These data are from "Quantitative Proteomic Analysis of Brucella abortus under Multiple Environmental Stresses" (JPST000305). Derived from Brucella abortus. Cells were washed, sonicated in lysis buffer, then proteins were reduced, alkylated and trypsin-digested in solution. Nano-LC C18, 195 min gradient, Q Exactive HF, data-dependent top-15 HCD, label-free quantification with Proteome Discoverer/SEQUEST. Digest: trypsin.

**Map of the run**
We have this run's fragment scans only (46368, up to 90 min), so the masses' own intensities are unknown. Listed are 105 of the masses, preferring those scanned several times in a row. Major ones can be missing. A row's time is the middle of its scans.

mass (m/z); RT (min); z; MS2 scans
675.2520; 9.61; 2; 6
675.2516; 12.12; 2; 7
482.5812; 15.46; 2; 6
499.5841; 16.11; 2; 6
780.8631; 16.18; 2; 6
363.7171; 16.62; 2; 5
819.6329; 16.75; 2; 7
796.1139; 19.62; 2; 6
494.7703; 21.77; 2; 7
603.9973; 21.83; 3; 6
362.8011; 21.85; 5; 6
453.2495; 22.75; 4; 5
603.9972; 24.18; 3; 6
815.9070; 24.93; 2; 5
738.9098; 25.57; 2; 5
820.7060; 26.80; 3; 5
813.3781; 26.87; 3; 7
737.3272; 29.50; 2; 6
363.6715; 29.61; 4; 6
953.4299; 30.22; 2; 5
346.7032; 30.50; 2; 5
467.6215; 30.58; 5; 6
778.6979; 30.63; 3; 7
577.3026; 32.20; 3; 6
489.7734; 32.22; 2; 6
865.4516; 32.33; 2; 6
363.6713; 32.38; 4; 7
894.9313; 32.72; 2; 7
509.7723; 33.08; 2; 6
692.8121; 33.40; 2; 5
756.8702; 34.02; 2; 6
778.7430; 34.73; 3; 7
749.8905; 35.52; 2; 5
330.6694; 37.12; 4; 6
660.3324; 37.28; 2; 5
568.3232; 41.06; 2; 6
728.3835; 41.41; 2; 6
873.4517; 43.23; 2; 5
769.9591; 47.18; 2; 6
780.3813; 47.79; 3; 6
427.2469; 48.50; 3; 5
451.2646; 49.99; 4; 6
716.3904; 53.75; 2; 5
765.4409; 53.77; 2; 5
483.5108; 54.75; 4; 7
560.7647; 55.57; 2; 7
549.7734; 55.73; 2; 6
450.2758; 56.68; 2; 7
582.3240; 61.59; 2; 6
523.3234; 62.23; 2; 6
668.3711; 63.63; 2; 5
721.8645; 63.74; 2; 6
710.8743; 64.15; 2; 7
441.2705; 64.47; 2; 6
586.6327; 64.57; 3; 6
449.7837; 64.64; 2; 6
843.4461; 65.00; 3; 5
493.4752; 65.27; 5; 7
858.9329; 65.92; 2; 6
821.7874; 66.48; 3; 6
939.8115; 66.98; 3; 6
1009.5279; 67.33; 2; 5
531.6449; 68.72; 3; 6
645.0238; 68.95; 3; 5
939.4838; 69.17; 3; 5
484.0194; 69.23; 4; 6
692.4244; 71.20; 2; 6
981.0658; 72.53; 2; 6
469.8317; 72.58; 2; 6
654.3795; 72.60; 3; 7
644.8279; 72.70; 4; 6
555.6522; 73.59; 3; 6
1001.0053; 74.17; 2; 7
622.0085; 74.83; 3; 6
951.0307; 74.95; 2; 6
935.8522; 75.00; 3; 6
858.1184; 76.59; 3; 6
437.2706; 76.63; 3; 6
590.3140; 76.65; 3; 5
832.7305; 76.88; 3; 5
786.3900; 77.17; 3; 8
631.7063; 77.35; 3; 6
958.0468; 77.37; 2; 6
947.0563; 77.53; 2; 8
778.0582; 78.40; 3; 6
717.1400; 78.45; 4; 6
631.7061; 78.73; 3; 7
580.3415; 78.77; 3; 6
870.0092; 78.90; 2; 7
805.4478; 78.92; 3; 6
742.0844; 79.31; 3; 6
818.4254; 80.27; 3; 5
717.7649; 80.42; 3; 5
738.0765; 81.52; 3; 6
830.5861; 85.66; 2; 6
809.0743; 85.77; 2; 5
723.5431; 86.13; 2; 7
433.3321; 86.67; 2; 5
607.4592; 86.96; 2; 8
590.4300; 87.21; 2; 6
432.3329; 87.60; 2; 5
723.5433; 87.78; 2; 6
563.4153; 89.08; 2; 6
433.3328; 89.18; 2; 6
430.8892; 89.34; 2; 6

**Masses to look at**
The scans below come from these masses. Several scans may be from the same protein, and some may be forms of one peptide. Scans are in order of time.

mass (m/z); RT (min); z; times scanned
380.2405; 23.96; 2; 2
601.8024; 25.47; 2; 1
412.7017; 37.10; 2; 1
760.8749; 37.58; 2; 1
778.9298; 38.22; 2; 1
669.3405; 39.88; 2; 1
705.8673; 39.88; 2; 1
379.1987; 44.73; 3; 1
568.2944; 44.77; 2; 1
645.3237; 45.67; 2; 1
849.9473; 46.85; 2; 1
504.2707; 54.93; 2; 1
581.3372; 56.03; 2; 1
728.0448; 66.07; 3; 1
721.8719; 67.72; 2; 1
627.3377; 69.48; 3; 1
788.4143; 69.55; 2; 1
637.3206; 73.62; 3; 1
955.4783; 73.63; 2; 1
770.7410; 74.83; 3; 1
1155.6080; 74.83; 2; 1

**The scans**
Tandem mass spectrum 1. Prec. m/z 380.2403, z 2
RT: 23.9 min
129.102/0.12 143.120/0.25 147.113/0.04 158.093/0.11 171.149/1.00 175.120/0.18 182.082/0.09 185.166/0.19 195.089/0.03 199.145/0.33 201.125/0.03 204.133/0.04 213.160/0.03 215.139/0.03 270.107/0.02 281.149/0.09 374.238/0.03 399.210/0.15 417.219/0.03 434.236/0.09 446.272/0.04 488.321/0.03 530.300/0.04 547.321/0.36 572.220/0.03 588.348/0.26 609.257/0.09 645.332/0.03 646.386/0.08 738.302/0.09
Likeliest peptide: IVITGTR
Conf.: highly likely
Source protein: Methyltransferase small domain-containing protein (BruAb1_0422, Q57EW6)
What each peak is:
| m/z | ion |
|---|---|
| 158.093 | y1-17 |
| 175.120 | y1 |
| 185.166 | a2 |
| 213.160 | b2 |
| 434.236 | y4 |
| 530.300 | y5-17 |
| 547.321 | y5 |
| 646.386 | y6 |

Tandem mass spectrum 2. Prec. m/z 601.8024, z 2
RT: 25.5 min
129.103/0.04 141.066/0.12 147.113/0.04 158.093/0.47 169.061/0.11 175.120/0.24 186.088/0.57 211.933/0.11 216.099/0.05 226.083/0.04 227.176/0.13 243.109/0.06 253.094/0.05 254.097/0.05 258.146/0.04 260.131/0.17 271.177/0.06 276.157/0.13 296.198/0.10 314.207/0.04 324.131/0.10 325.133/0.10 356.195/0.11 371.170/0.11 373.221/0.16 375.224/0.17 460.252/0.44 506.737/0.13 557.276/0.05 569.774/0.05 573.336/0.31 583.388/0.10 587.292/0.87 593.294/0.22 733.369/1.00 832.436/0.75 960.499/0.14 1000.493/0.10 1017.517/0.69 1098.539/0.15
Likeliest peptide: NAGQVC(+57.02)ISPTR
Conf.: almost certain
Source protein: Aldehyde dehydrogenase family protein (BruAb2_1016, F8WJS8)
What each peak is:
| m/z | ion |
|---|---|
| 158.093 | a2 |
| 169.061 | b2-17 |
| 175.120 | y1 |
| 186.088 | b2 |
| 226.083 | b3-17 |
| 243.109 | b3 |
| 356.195 | y3-17 |
| 371.170 | b4 |
| 373.221 | y3 |
| 460.252 | y4 |
| 573.336 | y5 |
| 593.294 | prec-17(2+) |
| 733.369 | y6 |
| 832.436 | y7 |
| 960.499 | y8 |
| 1000.493 | y9-17 |
| 1017.517 | y9 |

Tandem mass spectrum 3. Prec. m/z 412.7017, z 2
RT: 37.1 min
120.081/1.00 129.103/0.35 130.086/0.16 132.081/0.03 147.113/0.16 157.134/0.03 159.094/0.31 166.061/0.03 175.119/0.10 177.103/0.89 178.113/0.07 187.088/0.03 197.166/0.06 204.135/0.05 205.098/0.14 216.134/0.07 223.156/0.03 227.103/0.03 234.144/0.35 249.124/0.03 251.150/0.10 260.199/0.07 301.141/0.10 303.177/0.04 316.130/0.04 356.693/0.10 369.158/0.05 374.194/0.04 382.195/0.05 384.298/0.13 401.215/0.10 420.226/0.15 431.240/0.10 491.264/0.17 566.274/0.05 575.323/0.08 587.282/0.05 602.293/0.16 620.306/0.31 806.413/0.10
Likeliest peptide: GFEAWSK
Conf.: almost certain
Source protein: Aldehyde dehydrogenase family protein (BruAb2_1016, F8WJS8)
What each peak is:
| m/z | ion |
|---|---|
| 120.081 | imm. F |
| 129.103 | y1-18 |
| 130.086 | y1-17 |
| 147.113 | y1 |
| 159.094 | imm. W |
| 177.103 | a2 |
| 187.088 | b2-18 |
| 205.098 | b2 |
| 216.134 | y2-18 |
| 234.144 | y2 |
| 316.130 | b3-18 |
| 420.226 | y3 |
| 491.264 | y4 |
| 602.293 | y5-18 |
| 620.306 | y5 |

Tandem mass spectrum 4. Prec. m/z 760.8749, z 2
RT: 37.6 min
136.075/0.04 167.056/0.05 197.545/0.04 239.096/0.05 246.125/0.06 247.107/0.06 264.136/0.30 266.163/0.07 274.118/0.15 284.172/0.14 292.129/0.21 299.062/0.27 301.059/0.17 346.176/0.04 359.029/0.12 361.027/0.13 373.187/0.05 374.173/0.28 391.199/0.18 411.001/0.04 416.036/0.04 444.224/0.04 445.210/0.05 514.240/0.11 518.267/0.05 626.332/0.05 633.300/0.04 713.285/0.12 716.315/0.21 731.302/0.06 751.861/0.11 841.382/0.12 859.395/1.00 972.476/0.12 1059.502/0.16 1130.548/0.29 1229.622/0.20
Likeliest peptide: QYVASIPEDYAHK
Conf.: almost certain
Source protein: L,D-TPase catalytic domain-containing protein (BruAb1_1841, Q57B29)
What each peak is:
| m/z | ion |
|---|---|
| 136.075 | imm. Y |
| 264.136 | a2 |
| 266.163 | y2-18 |
| 274.118 | b2-18 |
| 284.172 | y2 |
| 292.129 | b2 |
| 373.187 | b3-18 |
| 374.173 | b3-17 |
| 391.199 | b3 |
| 444.224 | b4-18 |
| 445.210 | b4-17 |
| 518.267 | y4 |
| 633.300 | y5 |
| 713.285 | internal-PEDYAH |
| 751.861 | prec-18(2+) |
| 841.382 | y7-18 |
| 859.395 | y7 |
| 972.476 | y8 |
| 1059.502 | y9 |
| 1130.548 | y10 |
| 1229.622 | y11 |

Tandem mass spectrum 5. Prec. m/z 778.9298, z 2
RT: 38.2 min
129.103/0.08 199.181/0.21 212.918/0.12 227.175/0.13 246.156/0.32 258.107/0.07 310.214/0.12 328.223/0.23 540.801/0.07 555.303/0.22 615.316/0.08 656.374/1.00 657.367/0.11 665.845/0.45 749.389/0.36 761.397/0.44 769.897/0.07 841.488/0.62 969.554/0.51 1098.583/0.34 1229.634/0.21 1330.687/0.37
Likeliest peptide: LLTMEQGKPLAEAR
Conf.: almost certain
Source protein: Aldehyde dehydrogenase family protein (BruAb2_1016, F8WJS8)
What each peak is:
| m/z | ion |
|---|---|
| 199.181 | a2 |
| 227.175 | b2 |
| 246.156 | y2 |
| 258.107 | internal-EQ |
| 310.214 | b3-18 |
| 328.223 | b3 |
| 615.316 | y11(2+) |
| 656.374 | y6 |
| 665.845 | y12(2+) |
| 841.488 | y8 |
| 969.554 | y9 |
| 1098.583 | y10 |
| 1229.634 | y11 |
| 1330.687 | y12 |

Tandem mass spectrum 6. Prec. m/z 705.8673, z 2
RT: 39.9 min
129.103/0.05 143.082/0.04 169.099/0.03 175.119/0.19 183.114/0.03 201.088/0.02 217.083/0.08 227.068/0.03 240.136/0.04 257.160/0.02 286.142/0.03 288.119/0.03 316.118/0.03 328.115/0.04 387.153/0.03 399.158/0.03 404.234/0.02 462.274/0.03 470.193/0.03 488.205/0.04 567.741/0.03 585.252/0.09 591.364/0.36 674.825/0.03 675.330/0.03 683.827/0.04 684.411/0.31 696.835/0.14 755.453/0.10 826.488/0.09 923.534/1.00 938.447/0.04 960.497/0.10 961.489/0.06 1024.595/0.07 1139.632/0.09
Likeliest peptide: AAEDTPAAPAELVR
Conf.: almost certain
Source protein: Aldehyde dehydrogenase family protein (BruAb2_1016, F8WJS8)
What each peak is:
| m/z | ion |
|---|---|
| 143.082 | b2 |
| 169.099 | internal-PA |
| 175.119 | y1 |
| 201.088 | internal-AE |
| 217.083 | internal-DT |
| 240.136 | internal-PAA |
| 257.160 | y2-17 |
| 316.118 | internal-AED |
| 387.153 | b4 |
| 462.274 | y9(2+) |
| 470.193 | b5-18 |
| 488.205 | b5 |
| 585.252 | b6 |
| 684.411 | y6 |
| 755.453 | y7 |
| 826.488 | y8 |
| 923.534 | y9 |
| 1024.595 | y10 |
| 1139.632 | y11 |

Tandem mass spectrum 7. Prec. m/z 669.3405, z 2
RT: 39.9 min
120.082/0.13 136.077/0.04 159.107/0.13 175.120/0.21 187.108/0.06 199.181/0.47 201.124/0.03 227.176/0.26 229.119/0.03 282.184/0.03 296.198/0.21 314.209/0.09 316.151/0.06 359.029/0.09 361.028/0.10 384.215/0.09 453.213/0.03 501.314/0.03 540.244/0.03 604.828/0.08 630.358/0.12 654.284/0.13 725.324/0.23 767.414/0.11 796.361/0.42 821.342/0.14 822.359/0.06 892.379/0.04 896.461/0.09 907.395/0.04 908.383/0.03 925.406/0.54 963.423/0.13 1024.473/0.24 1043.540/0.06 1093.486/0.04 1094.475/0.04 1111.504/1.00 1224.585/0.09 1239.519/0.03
Likeliest peptide: ILSVEAANSYDR
Conf.: almost certain
Source protein: L,D-TPase catalytic domain-containing protein (BruAb1_1841, Q57B29)
What each peak is:
| m/z | ion |
|---|---|
| 136.077 | imm. Y |
| 175.120 | y1 |
| 187.108 | internal-SV |
| 199.181 | a2 |
| 201.124 | internal-LS |
| 227.176 | b2 |
| 229.119 | internal-VE |
| 296.198 | b3-18 |
| 314.209 | b3 |
| 316.151 | internal-SVE |
| 453.213 | y3 |
| 540.244 | y4 |
| 654.284 | y5 |
| 725.324 | y6 |
| 796.361 | y7 |
| 907.395 | y8-18 |
| 908.383 | y8-17 |
| 925.406 | y8 |
| 1024.473 | y9 |
| 1093.486 | y10-18 |
| 1094.475 | y10-17 |
| 1111.504 | y10 |
| 1224.585 | y11 |

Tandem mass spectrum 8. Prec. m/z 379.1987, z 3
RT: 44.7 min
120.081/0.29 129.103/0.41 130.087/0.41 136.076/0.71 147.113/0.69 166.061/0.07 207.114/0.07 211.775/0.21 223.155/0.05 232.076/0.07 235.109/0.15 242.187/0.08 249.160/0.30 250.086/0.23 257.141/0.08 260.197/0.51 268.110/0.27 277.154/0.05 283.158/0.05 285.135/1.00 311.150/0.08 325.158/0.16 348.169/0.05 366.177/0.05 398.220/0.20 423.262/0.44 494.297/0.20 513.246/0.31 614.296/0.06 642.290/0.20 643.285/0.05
Likeliest peptide: FHIDEAYLK
Conf.: almost certain
Source protein: L,D-TPase catalytic domain-containing protein (BruAb1_1841, Q57B29)
What each peak is:
| m/z | ion |
|---|---|
| 120.081 | imm. F |
| 129.103 | y1-18 |
| 130.087 | y1-17 |
| 136.076 | imm. Y |
| 147.113 | y1 |
| 207.114 | internal-AY-28 |
| 235.109 | internal-AY |
| 242.187 | y2-18 |
| 249.160 | internal-YL-28 |
| 257.141 | a2 |
| 260.197 | y2 |
| 277.154 | internal-YL |
| 285.135 | b2 |
| 366.177 | internal-HID |
| 398.220 | b3 |
| 423.262 | y3 |
| 494.297 | y4 |
| 513.246 | b4 |
| 614.296 | a5 |
| 642.290 | b5 |

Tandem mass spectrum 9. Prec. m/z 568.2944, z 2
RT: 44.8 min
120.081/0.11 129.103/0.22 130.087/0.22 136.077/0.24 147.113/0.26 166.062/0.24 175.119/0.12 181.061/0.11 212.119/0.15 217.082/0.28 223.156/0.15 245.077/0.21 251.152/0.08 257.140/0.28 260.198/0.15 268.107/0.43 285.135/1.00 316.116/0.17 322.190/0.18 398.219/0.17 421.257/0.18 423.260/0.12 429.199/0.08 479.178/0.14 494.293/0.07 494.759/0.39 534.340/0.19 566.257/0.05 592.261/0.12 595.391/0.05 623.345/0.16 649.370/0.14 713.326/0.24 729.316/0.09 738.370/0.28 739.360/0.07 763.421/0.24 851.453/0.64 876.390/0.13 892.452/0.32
Same neutral mass as scan 8, at another charge and at about the same time. Recurring here: that scan's b2, b3, y1, y2 and y3.
Likeliest peptide: FHIDEAYLK
Conf.: almost certain
Source protein: L,D-TPase catalytic domain-containing protein (BruAb1_1841, Q57B29)
What each peak is:
| m/z | ion |
|---|---|
| 120.081 | imm. F |
| 129.103 | y1-18 |
| 130.087 | y1-17 |
| 136.077 | imm. Y |
| 147.113 | y1 |
| 223.156 | internal-HI-28 |
| 251.152 | internal-HI |
| 257.140 | a2 |
| 260.198 | y2 |
| 285.135 | b2 |
| 316.116 | internal-DEA |
| 398.219 | b3 |
| 423.260 | y3 |
| 429.199 | internal-IDEA |
| 479.178 | internal-DEAY |
| 494.759 | y8(2+) |
| 623.345 | y5 |
| 713.326 | b6 |
| 738.370 | y6 |
| 851.453 | y7 |
| 876.390 | b7 |
Probably co-isolated: DEENDLVFR (2+), giving y1 175.119, b2 245.077, y2 322.190, y3 421.257, y4 534.340, y5 649.370, y7 892.452

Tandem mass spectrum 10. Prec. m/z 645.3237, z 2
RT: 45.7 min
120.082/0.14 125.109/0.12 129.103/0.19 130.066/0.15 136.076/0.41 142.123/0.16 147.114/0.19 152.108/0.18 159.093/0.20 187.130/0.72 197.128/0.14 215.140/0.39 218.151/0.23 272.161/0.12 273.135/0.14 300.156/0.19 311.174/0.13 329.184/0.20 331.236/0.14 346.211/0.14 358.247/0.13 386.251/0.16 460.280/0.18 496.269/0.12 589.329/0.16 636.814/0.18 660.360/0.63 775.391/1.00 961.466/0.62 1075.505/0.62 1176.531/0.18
Likeliest peptide: LTNWDAEELAK
Conf.: almost certain
Source protein: L,D-TPase catalytic domain-containing protein (BruAb1_1841, Q57B29)
What each peak is:
| m/z | ion |
|---|---|
| 129.103 | y1-18 |
| 147.114 | y1 |
| 159.093 | imm. W |
| 197.128 | b2-18 |
| 215.140 | b2 |
| 218.151 | y2 |
| 311.174 | b3-18 |
| 329.184 | b3 |
| 331.236 | y3 |
| 460.280 | y4 |
| 589.329 | y5 |
| 636.814 | prec-17(2+) |
| 660.360 | y6 |
| 775.391 | y7 |
| 961.466 | y8 |
| 1075.505 | y9 |

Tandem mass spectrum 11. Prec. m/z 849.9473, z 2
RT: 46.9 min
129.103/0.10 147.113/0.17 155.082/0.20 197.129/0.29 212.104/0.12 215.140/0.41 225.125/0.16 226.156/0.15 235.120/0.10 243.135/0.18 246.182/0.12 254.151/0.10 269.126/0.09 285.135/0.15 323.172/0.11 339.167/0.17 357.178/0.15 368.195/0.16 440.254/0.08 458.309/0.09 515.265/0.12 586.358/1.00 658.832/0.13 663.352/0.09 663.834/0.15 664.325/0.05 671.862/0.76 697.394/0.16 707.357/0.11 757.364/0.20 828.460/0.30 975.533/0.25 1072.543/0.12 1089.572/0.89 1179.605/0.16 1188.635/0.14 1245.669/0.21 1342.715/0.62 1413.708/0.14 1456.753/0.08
Likeliest peptide: EINPGVNFNQPGSVVK
Conf.: almost certain
Source protein: L,D-TPase catalytic domain-containing protein (BruAb1_1841, Q57B29)
What each peak is:
| m/z | ion |
|---|---|
| 129.103 | y1-18 |
| 147.113 | y1 |
| 155.082 | internal-PG |
| 212.104 | internal-NP |
| 215.140 | a2 |
| 225.125 | b2-18 |
| 243.135 | b2 |
| 246.182 | y2 |
| 254.151 | internal-PGV |
| 269.126 | internal-NPG |
| 339.167 | b3-18 |
| 357.178 | b3 |
| 368.195 | internal-NPGV |
| 440.254 | internal-PGSVV |
| 515.265 | internal-PGVNF |
| 586.358 | y6 |
| 663.352 | y13-17(2+) |
| 671.862 | y13(2+) |
| 697.394 | y7-17 |
| 828.460 | y8 |
| 975.533 | y9 |
| 1072.543 | y10-17 |
| 1089.572 | y10 |
| 1188.635 | y11 |
| 1245.669 | y12 |
| 1342.715 | y13 |
| 1456.753 | y14 |

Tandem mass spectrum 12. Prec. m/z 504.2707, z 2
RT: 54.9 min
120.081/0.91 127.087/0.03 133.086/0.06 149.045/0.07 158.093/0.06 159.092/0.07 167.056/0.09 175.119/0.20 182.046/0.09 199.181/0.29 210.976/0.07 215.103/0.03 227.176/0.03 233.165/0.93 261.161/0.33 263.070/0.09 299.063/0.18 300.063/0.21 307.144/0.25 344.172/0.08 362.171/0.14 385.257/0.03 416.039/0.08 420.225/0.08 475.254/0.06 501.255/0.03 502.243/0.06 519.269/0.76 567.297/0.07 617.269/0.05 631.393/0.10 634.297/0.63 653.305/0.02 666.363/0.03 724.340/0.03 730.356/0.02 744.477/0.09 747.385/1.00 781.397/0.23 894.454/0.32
Likeliest peptide: LFIDGTWR
Conf.: almost certain
Source protein: Aldehyde dehydrogenase family protein (BruAb2_1016, F8WJS8)
What each peak is:
| m/z | ion |
|---|---|
| 120.081 | imm. F |
| 158.093 | y1-17 |
| 159.092 | imm. W |
| 175.119 | y1 |
| 233.165 | a2 |
| 261.161 | b2 |
| 344.172 | y2-17 |
| 501.255 | y4-18 |
| 502.243 | y4-17 |
| 519.269 | y4 |
| 617.269 | y5-17 |
| 634.297 | y5 |
| 730.356 | y6-17 |
| 747.385 | y6 |
| 894.454 | y7 |

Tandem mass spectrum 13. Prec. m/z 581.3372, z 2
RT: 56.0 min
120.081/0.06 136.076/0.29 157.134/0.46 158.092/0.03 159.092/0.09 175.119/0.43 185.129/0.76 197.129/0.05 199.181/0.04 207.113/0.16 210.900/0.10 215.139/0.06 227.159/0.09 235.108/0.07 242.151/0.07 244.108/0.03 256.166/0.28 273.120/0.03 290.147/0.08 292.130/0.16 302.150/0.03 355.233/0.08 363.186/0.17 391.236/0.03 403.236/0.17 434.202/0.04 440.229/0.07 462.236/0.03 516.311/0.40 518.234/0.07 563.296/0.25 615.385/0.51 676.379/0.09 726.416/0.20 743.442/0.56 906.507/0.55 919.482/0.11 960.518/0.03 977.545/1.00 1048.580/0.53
Likeliest peptide: IAAYQVLLDR
Conf.: almost certain
Source protein: L,D-TPase catalytic domain-containing protein (BruAb1_1841, Q57B29)
What each peak is:
| m/z | ion |
|---|---|
| 136.076 | imm. Y |
| 157.134 | a2 |
| 158.092 | y1-17 |
| 175.119 | y1 |
| 185.129 | b2 |
| 207.113 | internal-AY-28 |
| 235.108 | internal-AY |
| 256.166 | b3 |
| 273.120 | y2-17 |
| 290.147 | y2 |
| 292.130 | internal-YQ |
| 434.202 | internal-AAYQ |
| 462.236 | internal-AYQV |
| 516.311 | y4 |
| 615.385 | y5 |
| 726.416 | y6-17 |
| 743.442 | y6 |
| 906.507 | y7 |
| 960.518 | y8-17 |
| 977.545 | y8 |
| 1048.580 | y9 |

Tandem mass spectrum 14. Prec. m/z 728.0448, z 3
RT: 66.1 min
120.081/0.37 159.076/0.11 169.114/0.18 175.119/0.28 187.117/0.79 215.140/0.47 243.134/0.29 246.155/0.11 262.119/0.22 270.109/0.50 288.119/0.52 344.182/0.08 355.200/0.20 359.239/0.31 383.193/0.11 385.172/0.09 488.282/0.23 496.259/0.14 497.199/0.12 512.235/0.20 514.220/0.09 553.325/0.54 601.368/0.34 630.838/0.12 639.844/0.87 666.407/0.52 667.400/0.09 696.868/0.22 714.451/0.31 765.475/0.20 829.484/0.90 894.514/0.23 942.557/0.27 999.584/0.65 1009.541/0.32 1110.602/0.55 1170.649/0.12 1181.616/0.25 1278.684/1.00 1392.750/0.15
Likeliest peptide: GETIEIFNPATDEVIGHIAR
Conf.: almost certain
Source protein: Aldehyde dehydrogenase family protein (BruAb2_1016, F8WJS8)
What each peak is:
| m/z | ion |
|---|---|
| 120.081 | imm. F |
| 159.076 | a2 |
| 175.119 | y1 |
| 215.140 | internal-TI |
| 243.134 | internal-IE |
| 246.155 | y2 |
| 262.119 | internal-FN |
| 270.109 | b3-18 |
| 288.119 | b3 |
| 344.182 | internal-ETI |
| 359.239 | y3 |
| 383.193 | b4-18 |
| 385.172 | internal-PATD |
| 512.235 | b5-18 |
| 553.325 | y5 |
| 630.838 | y12-18(2+) |
| 639.844 | y12(2+) |
| 666.407 | y6 |
| 696.868 | y13(2+) |
| 765.475 | y7 |
| 894.514 | y8 |
| 1009.541 | y9 |
| 1110.602 | y10 |
| 1181.616 | y11 |
| 1278.684 | y12 |
| 1392.750 | y13 |
Probably co-isolated: LGDGNGLDIIEAIR (2+), giving y4 488.282, y5 601.368, y6 714.451, y7 829.484, y9 999.584, y11 1170.649

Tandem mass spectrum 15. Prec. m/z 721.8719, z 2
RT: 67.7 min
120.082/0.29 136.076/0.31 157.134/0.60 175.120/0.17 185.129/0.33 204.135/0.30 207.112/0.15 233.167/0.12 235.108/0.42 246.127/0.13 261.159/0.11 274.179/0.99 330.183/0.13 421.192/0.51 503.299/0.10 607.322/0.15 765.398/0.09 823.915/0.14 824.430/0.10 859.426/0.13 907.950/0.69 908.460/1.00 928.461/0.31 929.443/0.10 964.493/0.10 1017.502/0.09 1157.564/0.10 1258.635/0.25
Likeliest peptide: AITTQYFDWLGK
Conf.: almost certain
Source protein: NikB, nickel ABC transporter, permease protein (nikB, Q578T0)
What each peak is:
| m/z | ion |
|---|---|
| 120.082 | imm. F |
| 136.076 | imm. Y |
| 157.134 | a2 |
| 185.129 | b2 |
| 204.135 | y2 |
| 503.299 | y4 |
| 765.398 | y6 |
| 928.461 | y7 |
| 1157.564 | y9 |

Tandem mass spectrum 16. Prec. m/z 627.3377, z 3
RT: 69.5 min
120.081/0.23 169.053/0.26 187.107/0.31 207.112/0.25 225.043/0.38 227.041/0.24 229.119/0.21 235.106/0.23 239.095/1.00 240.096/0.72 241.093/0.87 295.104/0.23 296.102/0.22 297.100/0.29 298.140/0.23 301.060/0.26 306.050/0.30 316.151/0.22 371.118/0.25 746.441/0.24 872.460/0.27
Likeliest peptide: none found

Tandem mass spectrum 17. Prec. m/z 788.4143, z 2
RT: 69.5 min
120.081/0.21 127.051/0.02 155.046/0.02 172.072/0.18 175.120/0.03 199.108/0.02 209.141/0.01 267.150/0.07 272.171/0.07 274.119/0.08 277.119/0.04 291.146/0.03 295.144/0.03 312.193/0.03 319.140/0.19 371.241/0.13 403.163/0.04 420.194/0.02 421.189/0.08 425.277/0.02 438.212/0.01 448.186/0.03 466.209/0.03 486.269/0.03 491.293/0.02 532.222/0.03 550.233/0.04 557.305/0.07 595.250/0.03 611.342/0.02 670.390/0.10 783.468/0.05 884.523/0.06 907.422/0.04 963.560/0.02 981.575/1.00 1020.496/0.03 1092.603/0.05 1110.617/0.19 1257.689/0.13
Likeliest peptide: GNFFEPTILADVPR
Conf.: almost certain
Source protein: Aldehyde dehydrogenase family protein (BruAb2_1016, F8WJS8)
What each peak is:
| m/z | ion |
|---|---|
| 120.081 | imm. F |
| 155.046 | b2-17 |
| 172.072 | b2 |
| 175.120 | y1 |
| 199.108 | internal-PT |
| 267.150 | internal-FF-28 |
| 272.171 | y2 |
| 277.119 | internal-FE |
| 291.146 | a3 |
| 295.144 | internal-FF |
| 312.193 | internal-PTI |
| 319.140 | b3 |
| 371.241 | y3 |
| 425.277 | internal-PTIL |
| 438.212 | a4 |
| 466.209 | b4 |
| 486.269 | y4 |
| 491.293 | y9(2+) |
| 557.305 | y5 |
| 595.250 | b5 |
| 611.342 | internal-PTILAD |
| 670.390 | y6 |
| 783.468 | y7 |
| 884.523 | y8 |
| 963.560 | y9-18 |
| 981.575 | y9 |
| 1092.603 | y10-18 |
| 1110.617 | y10 |
| 1257.689 | y11 |

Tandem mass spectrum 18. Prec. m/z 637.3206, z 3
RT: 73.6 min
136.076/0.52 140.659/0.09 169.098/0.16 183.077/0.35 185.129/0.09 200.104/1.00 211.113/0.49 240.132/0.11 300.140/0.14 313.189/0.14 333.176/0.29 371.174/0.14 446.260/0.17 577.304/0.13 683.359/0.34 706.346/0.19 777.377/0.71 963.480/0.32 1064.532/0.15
Likeliest peptide: AQLPAMAYTSVAEMLGEK
Conf.: almost certain
Source protein: L,D-TPase catalytic domain-containing protein (BruAb1_1841, Q57B29)
What each peak is:
| m/z | ion |
|---|---|
| 136.076 | imm. Y |
| 169.098 | internal-PA |
| 183.077 | b2-17 |
| 200.104 | b2 |
| 300.140 | internal-PAM |
| 313.189 | b3 |
| 333.176 | y3 |
| 371.174 | internal-PAMA |
| 446.260 | y4 |
| 577.304 | y5 |
| 683.359 | b7 |
| 706.346 | y6 |
| 777.377 | y7 |
| 963.480 | y9 |
| 1064.532 | y10 |

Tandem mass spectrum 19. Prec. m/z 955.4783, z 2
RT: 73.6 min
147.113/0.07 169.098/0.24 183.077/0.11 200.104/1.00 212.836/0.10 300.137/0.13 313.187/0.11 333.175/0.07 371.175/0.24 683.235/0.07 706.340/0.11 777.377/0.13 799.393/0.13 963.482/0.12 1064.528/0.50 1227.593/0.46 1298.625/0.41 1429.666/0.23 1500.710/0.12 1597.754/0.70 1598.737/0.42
Same neutral mass as scan 18, at another charge and at about the same time. Recurring here: scan 18's b2, b3, y3, y6, y7, y9 and y10.
Likeliest peptide: AQLPAMAYTSVAEMLGEK
Conf.: almost certain
Source protein: L,D-TPase catalytic domain-containing protein (BruAb1_1841, Q57B29)
What each peak is:
| m/z | ion |
|---|---|
| 147.113 | y1 |
| 169.098 | internal-PA |
| 183.077 | b2-17 |
| 200.104 | b2 |
| 300.137 | internal-PAM |
| 313.187 | b3 |
| 333.175 | y3 |
| 371.175 | internal-PAMA |
| 706.340 | y6 |
| 777.377 | y7 |
| 799.393 | y15(2+) |
| 963.482 | y9 |
| 1064.528 | y10 |
| 1227.593 | y11 |
| 1298.625 | y12 |
| 1429.666 | y13 |
| 1500.710 | y14 |
| 1597.754 | y15 |

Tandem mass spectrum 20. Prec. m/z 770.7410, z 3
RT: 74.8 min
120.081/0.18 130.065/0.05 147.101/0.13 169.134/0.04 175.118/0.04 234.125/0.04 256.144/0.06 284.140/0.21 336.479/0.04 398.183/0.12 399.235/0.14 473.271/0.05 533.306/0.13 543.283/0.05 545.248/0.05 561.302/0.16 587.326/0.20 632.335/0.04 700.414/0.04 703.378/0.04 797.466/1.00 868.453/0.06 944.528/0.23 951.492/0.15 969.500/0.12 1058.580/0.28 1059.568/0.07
Likeliest peptide: EPVGPVAAFTPWNFPINQAVR
Conf.: highly likely
Source protein: Aldehyde dehydrogenase family protein (BruAb2_1016, F8WJS8)
What each peak is:
| m/z | ion |
|---|---|
| 120.081 | imm. F |
| 175.118 | y1 |
| 256.144 | internal-PW-28 |
| 284.140 | internal-PW |
| 398.183 | internal-PWN |
| 399.235 | y7(2+) |
| 545.248 | internal-PWNF |
| 561.302 | b6-18 |
| 587.326 | y5 |
| 632.335 | b7-18 |
| 700.414 | y6 |
| 703.378 | b8-18 |
| 797.466 | y7 |
| 868.453 | b9 |
| 944.528 | y8 |
| 951.492 | b10-18 |
| 969.500 | b10 |
| 1058.580 | y9 |

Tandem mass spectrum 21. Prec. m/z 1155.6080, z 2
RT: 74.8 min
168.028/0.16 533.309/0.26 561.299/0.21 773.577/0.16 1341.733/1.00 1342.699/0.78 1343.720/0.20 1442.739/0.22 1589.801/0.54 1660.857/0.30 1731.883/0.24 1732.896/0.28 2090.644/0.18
Likeliest peptide: EPVGPVAAFTPWNFPINQAVR
Conf.: about even
Source protein: Aldehyde dehydrogenase family protein (BruAb2_1016, F8WJS8), if the peptide is right
What each peak is:
| m/z | ion |
|---|---|
| 561.299 | b6-18 |
| 1442.739 | y12 |
| 1589.801 | y13 |
| 1660.857 | y14 |
| 1731.883 | y15 |
| 1732.896 | y15 isotope |

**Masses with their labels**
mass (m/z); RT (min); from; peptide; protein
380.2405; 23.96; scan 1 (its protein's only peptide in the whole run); IVITGTR; Methyltransferase small domain-containing protein (Q57EW6) (rests on one peptide)
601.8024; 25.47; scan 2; NAGQVC(+57.02)ISPTR; Aldehyde dehydrogenase family protein (F8WJS8)
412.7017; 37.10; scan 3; GFEAWSK; Aldehyde dehydrogenase family protein (F8WJS8)
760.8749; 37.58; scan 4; QYVASIPEDYAHK; L,D-TPase catalytic domain-containing protein (Q57B29)
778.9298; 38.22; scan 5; LLTMEQGKPLAEAR; Aldehyde dehydrogenase family protein (F8WJS8)
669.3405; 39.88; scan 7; ILSVEAANSYDR; L,D-TPase catalytic domain-containing protein (Q57B29)
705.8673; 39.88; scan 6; AAEDTPAAPAELVR; Aldehyde dehydrogenase family protein (F8WJS8)
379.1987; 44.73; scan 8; FHIDEAYLK; L,D-TPase catalytic domain-containing protein (Q57B29)
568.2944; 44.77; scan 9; FHIDEAYLK; L,D-TPase catalytic domain-containing protein (Q57B29)
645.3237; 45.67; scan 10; LTNWDAEELAK; L,D-TPase catalytic domain-containing protein (Q57B29)
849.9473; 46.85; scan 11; EINPGVNFNQPGSVVK; L,D-TPase catalytic domain-containing protein (Q57B29)
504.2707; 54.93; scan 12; LFIDGTWR; Aldehyde dehydrogenase family protein (F8WJS8)
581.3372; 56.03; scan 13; IAAYQVLLDR; L,D-TPase catalytic domain-containing protein (Q57B29)
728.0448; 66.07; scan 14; GETIEIFNPATDEVIGHIAR; Aldehyde dehydrogenase family protein (F8WJS8)
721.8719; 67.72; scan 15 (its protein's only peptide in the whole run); AITTQYFDWLGK; nikB (rests on one peptide)
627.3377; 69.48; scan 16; not assigned; -
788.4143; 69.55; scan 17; GNFFEPTILADVPR; Aldehyde dehydrogenase family protein (F8WJS8)
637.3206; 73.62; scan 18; AQLPAMAYTSVAEMLGEK; L,D-TPase catalytic domain-containing protein (Q57B29)
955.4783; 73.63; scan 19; AQLPAMAYTSVAEMLGEK; L,D-TPase catalytic domain-containing protein (Q57B29)
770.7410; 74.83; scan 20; EPVGPVAAFTPWNFPINQAVR; Aldehyde dehydrogenase family protein (F8WJS8)
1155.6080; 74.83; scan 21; EPVGPVAAFTPWNFPINQAVR (uncertain); Aldehyde dehydrogenase family protein (F8WJS8), if the peptide is right

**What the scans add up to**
- Scans 2, 3, 5, 6, 12, 14, 17 and 20: 8 peptides of Aldehyde dehydrogenase family protein (BruAb2_1016, F8WJS8). These scans cover residues 10-17, 22-41, 57-63, 90-103, 142-162, 178-191, 281-291 and 362-375 of its 480 residues. Scan 21 may belong here too.
- Scans 4, 7, 8, 9, 10, 11, 13, 18 and 19: 7 peptides of L,D-TPase catalytic domain-containing protein (BruAb1_1841, Q57B29). These scans cover residues 7-18, 133-142, 206-261 and 386-396 of its 408 residues.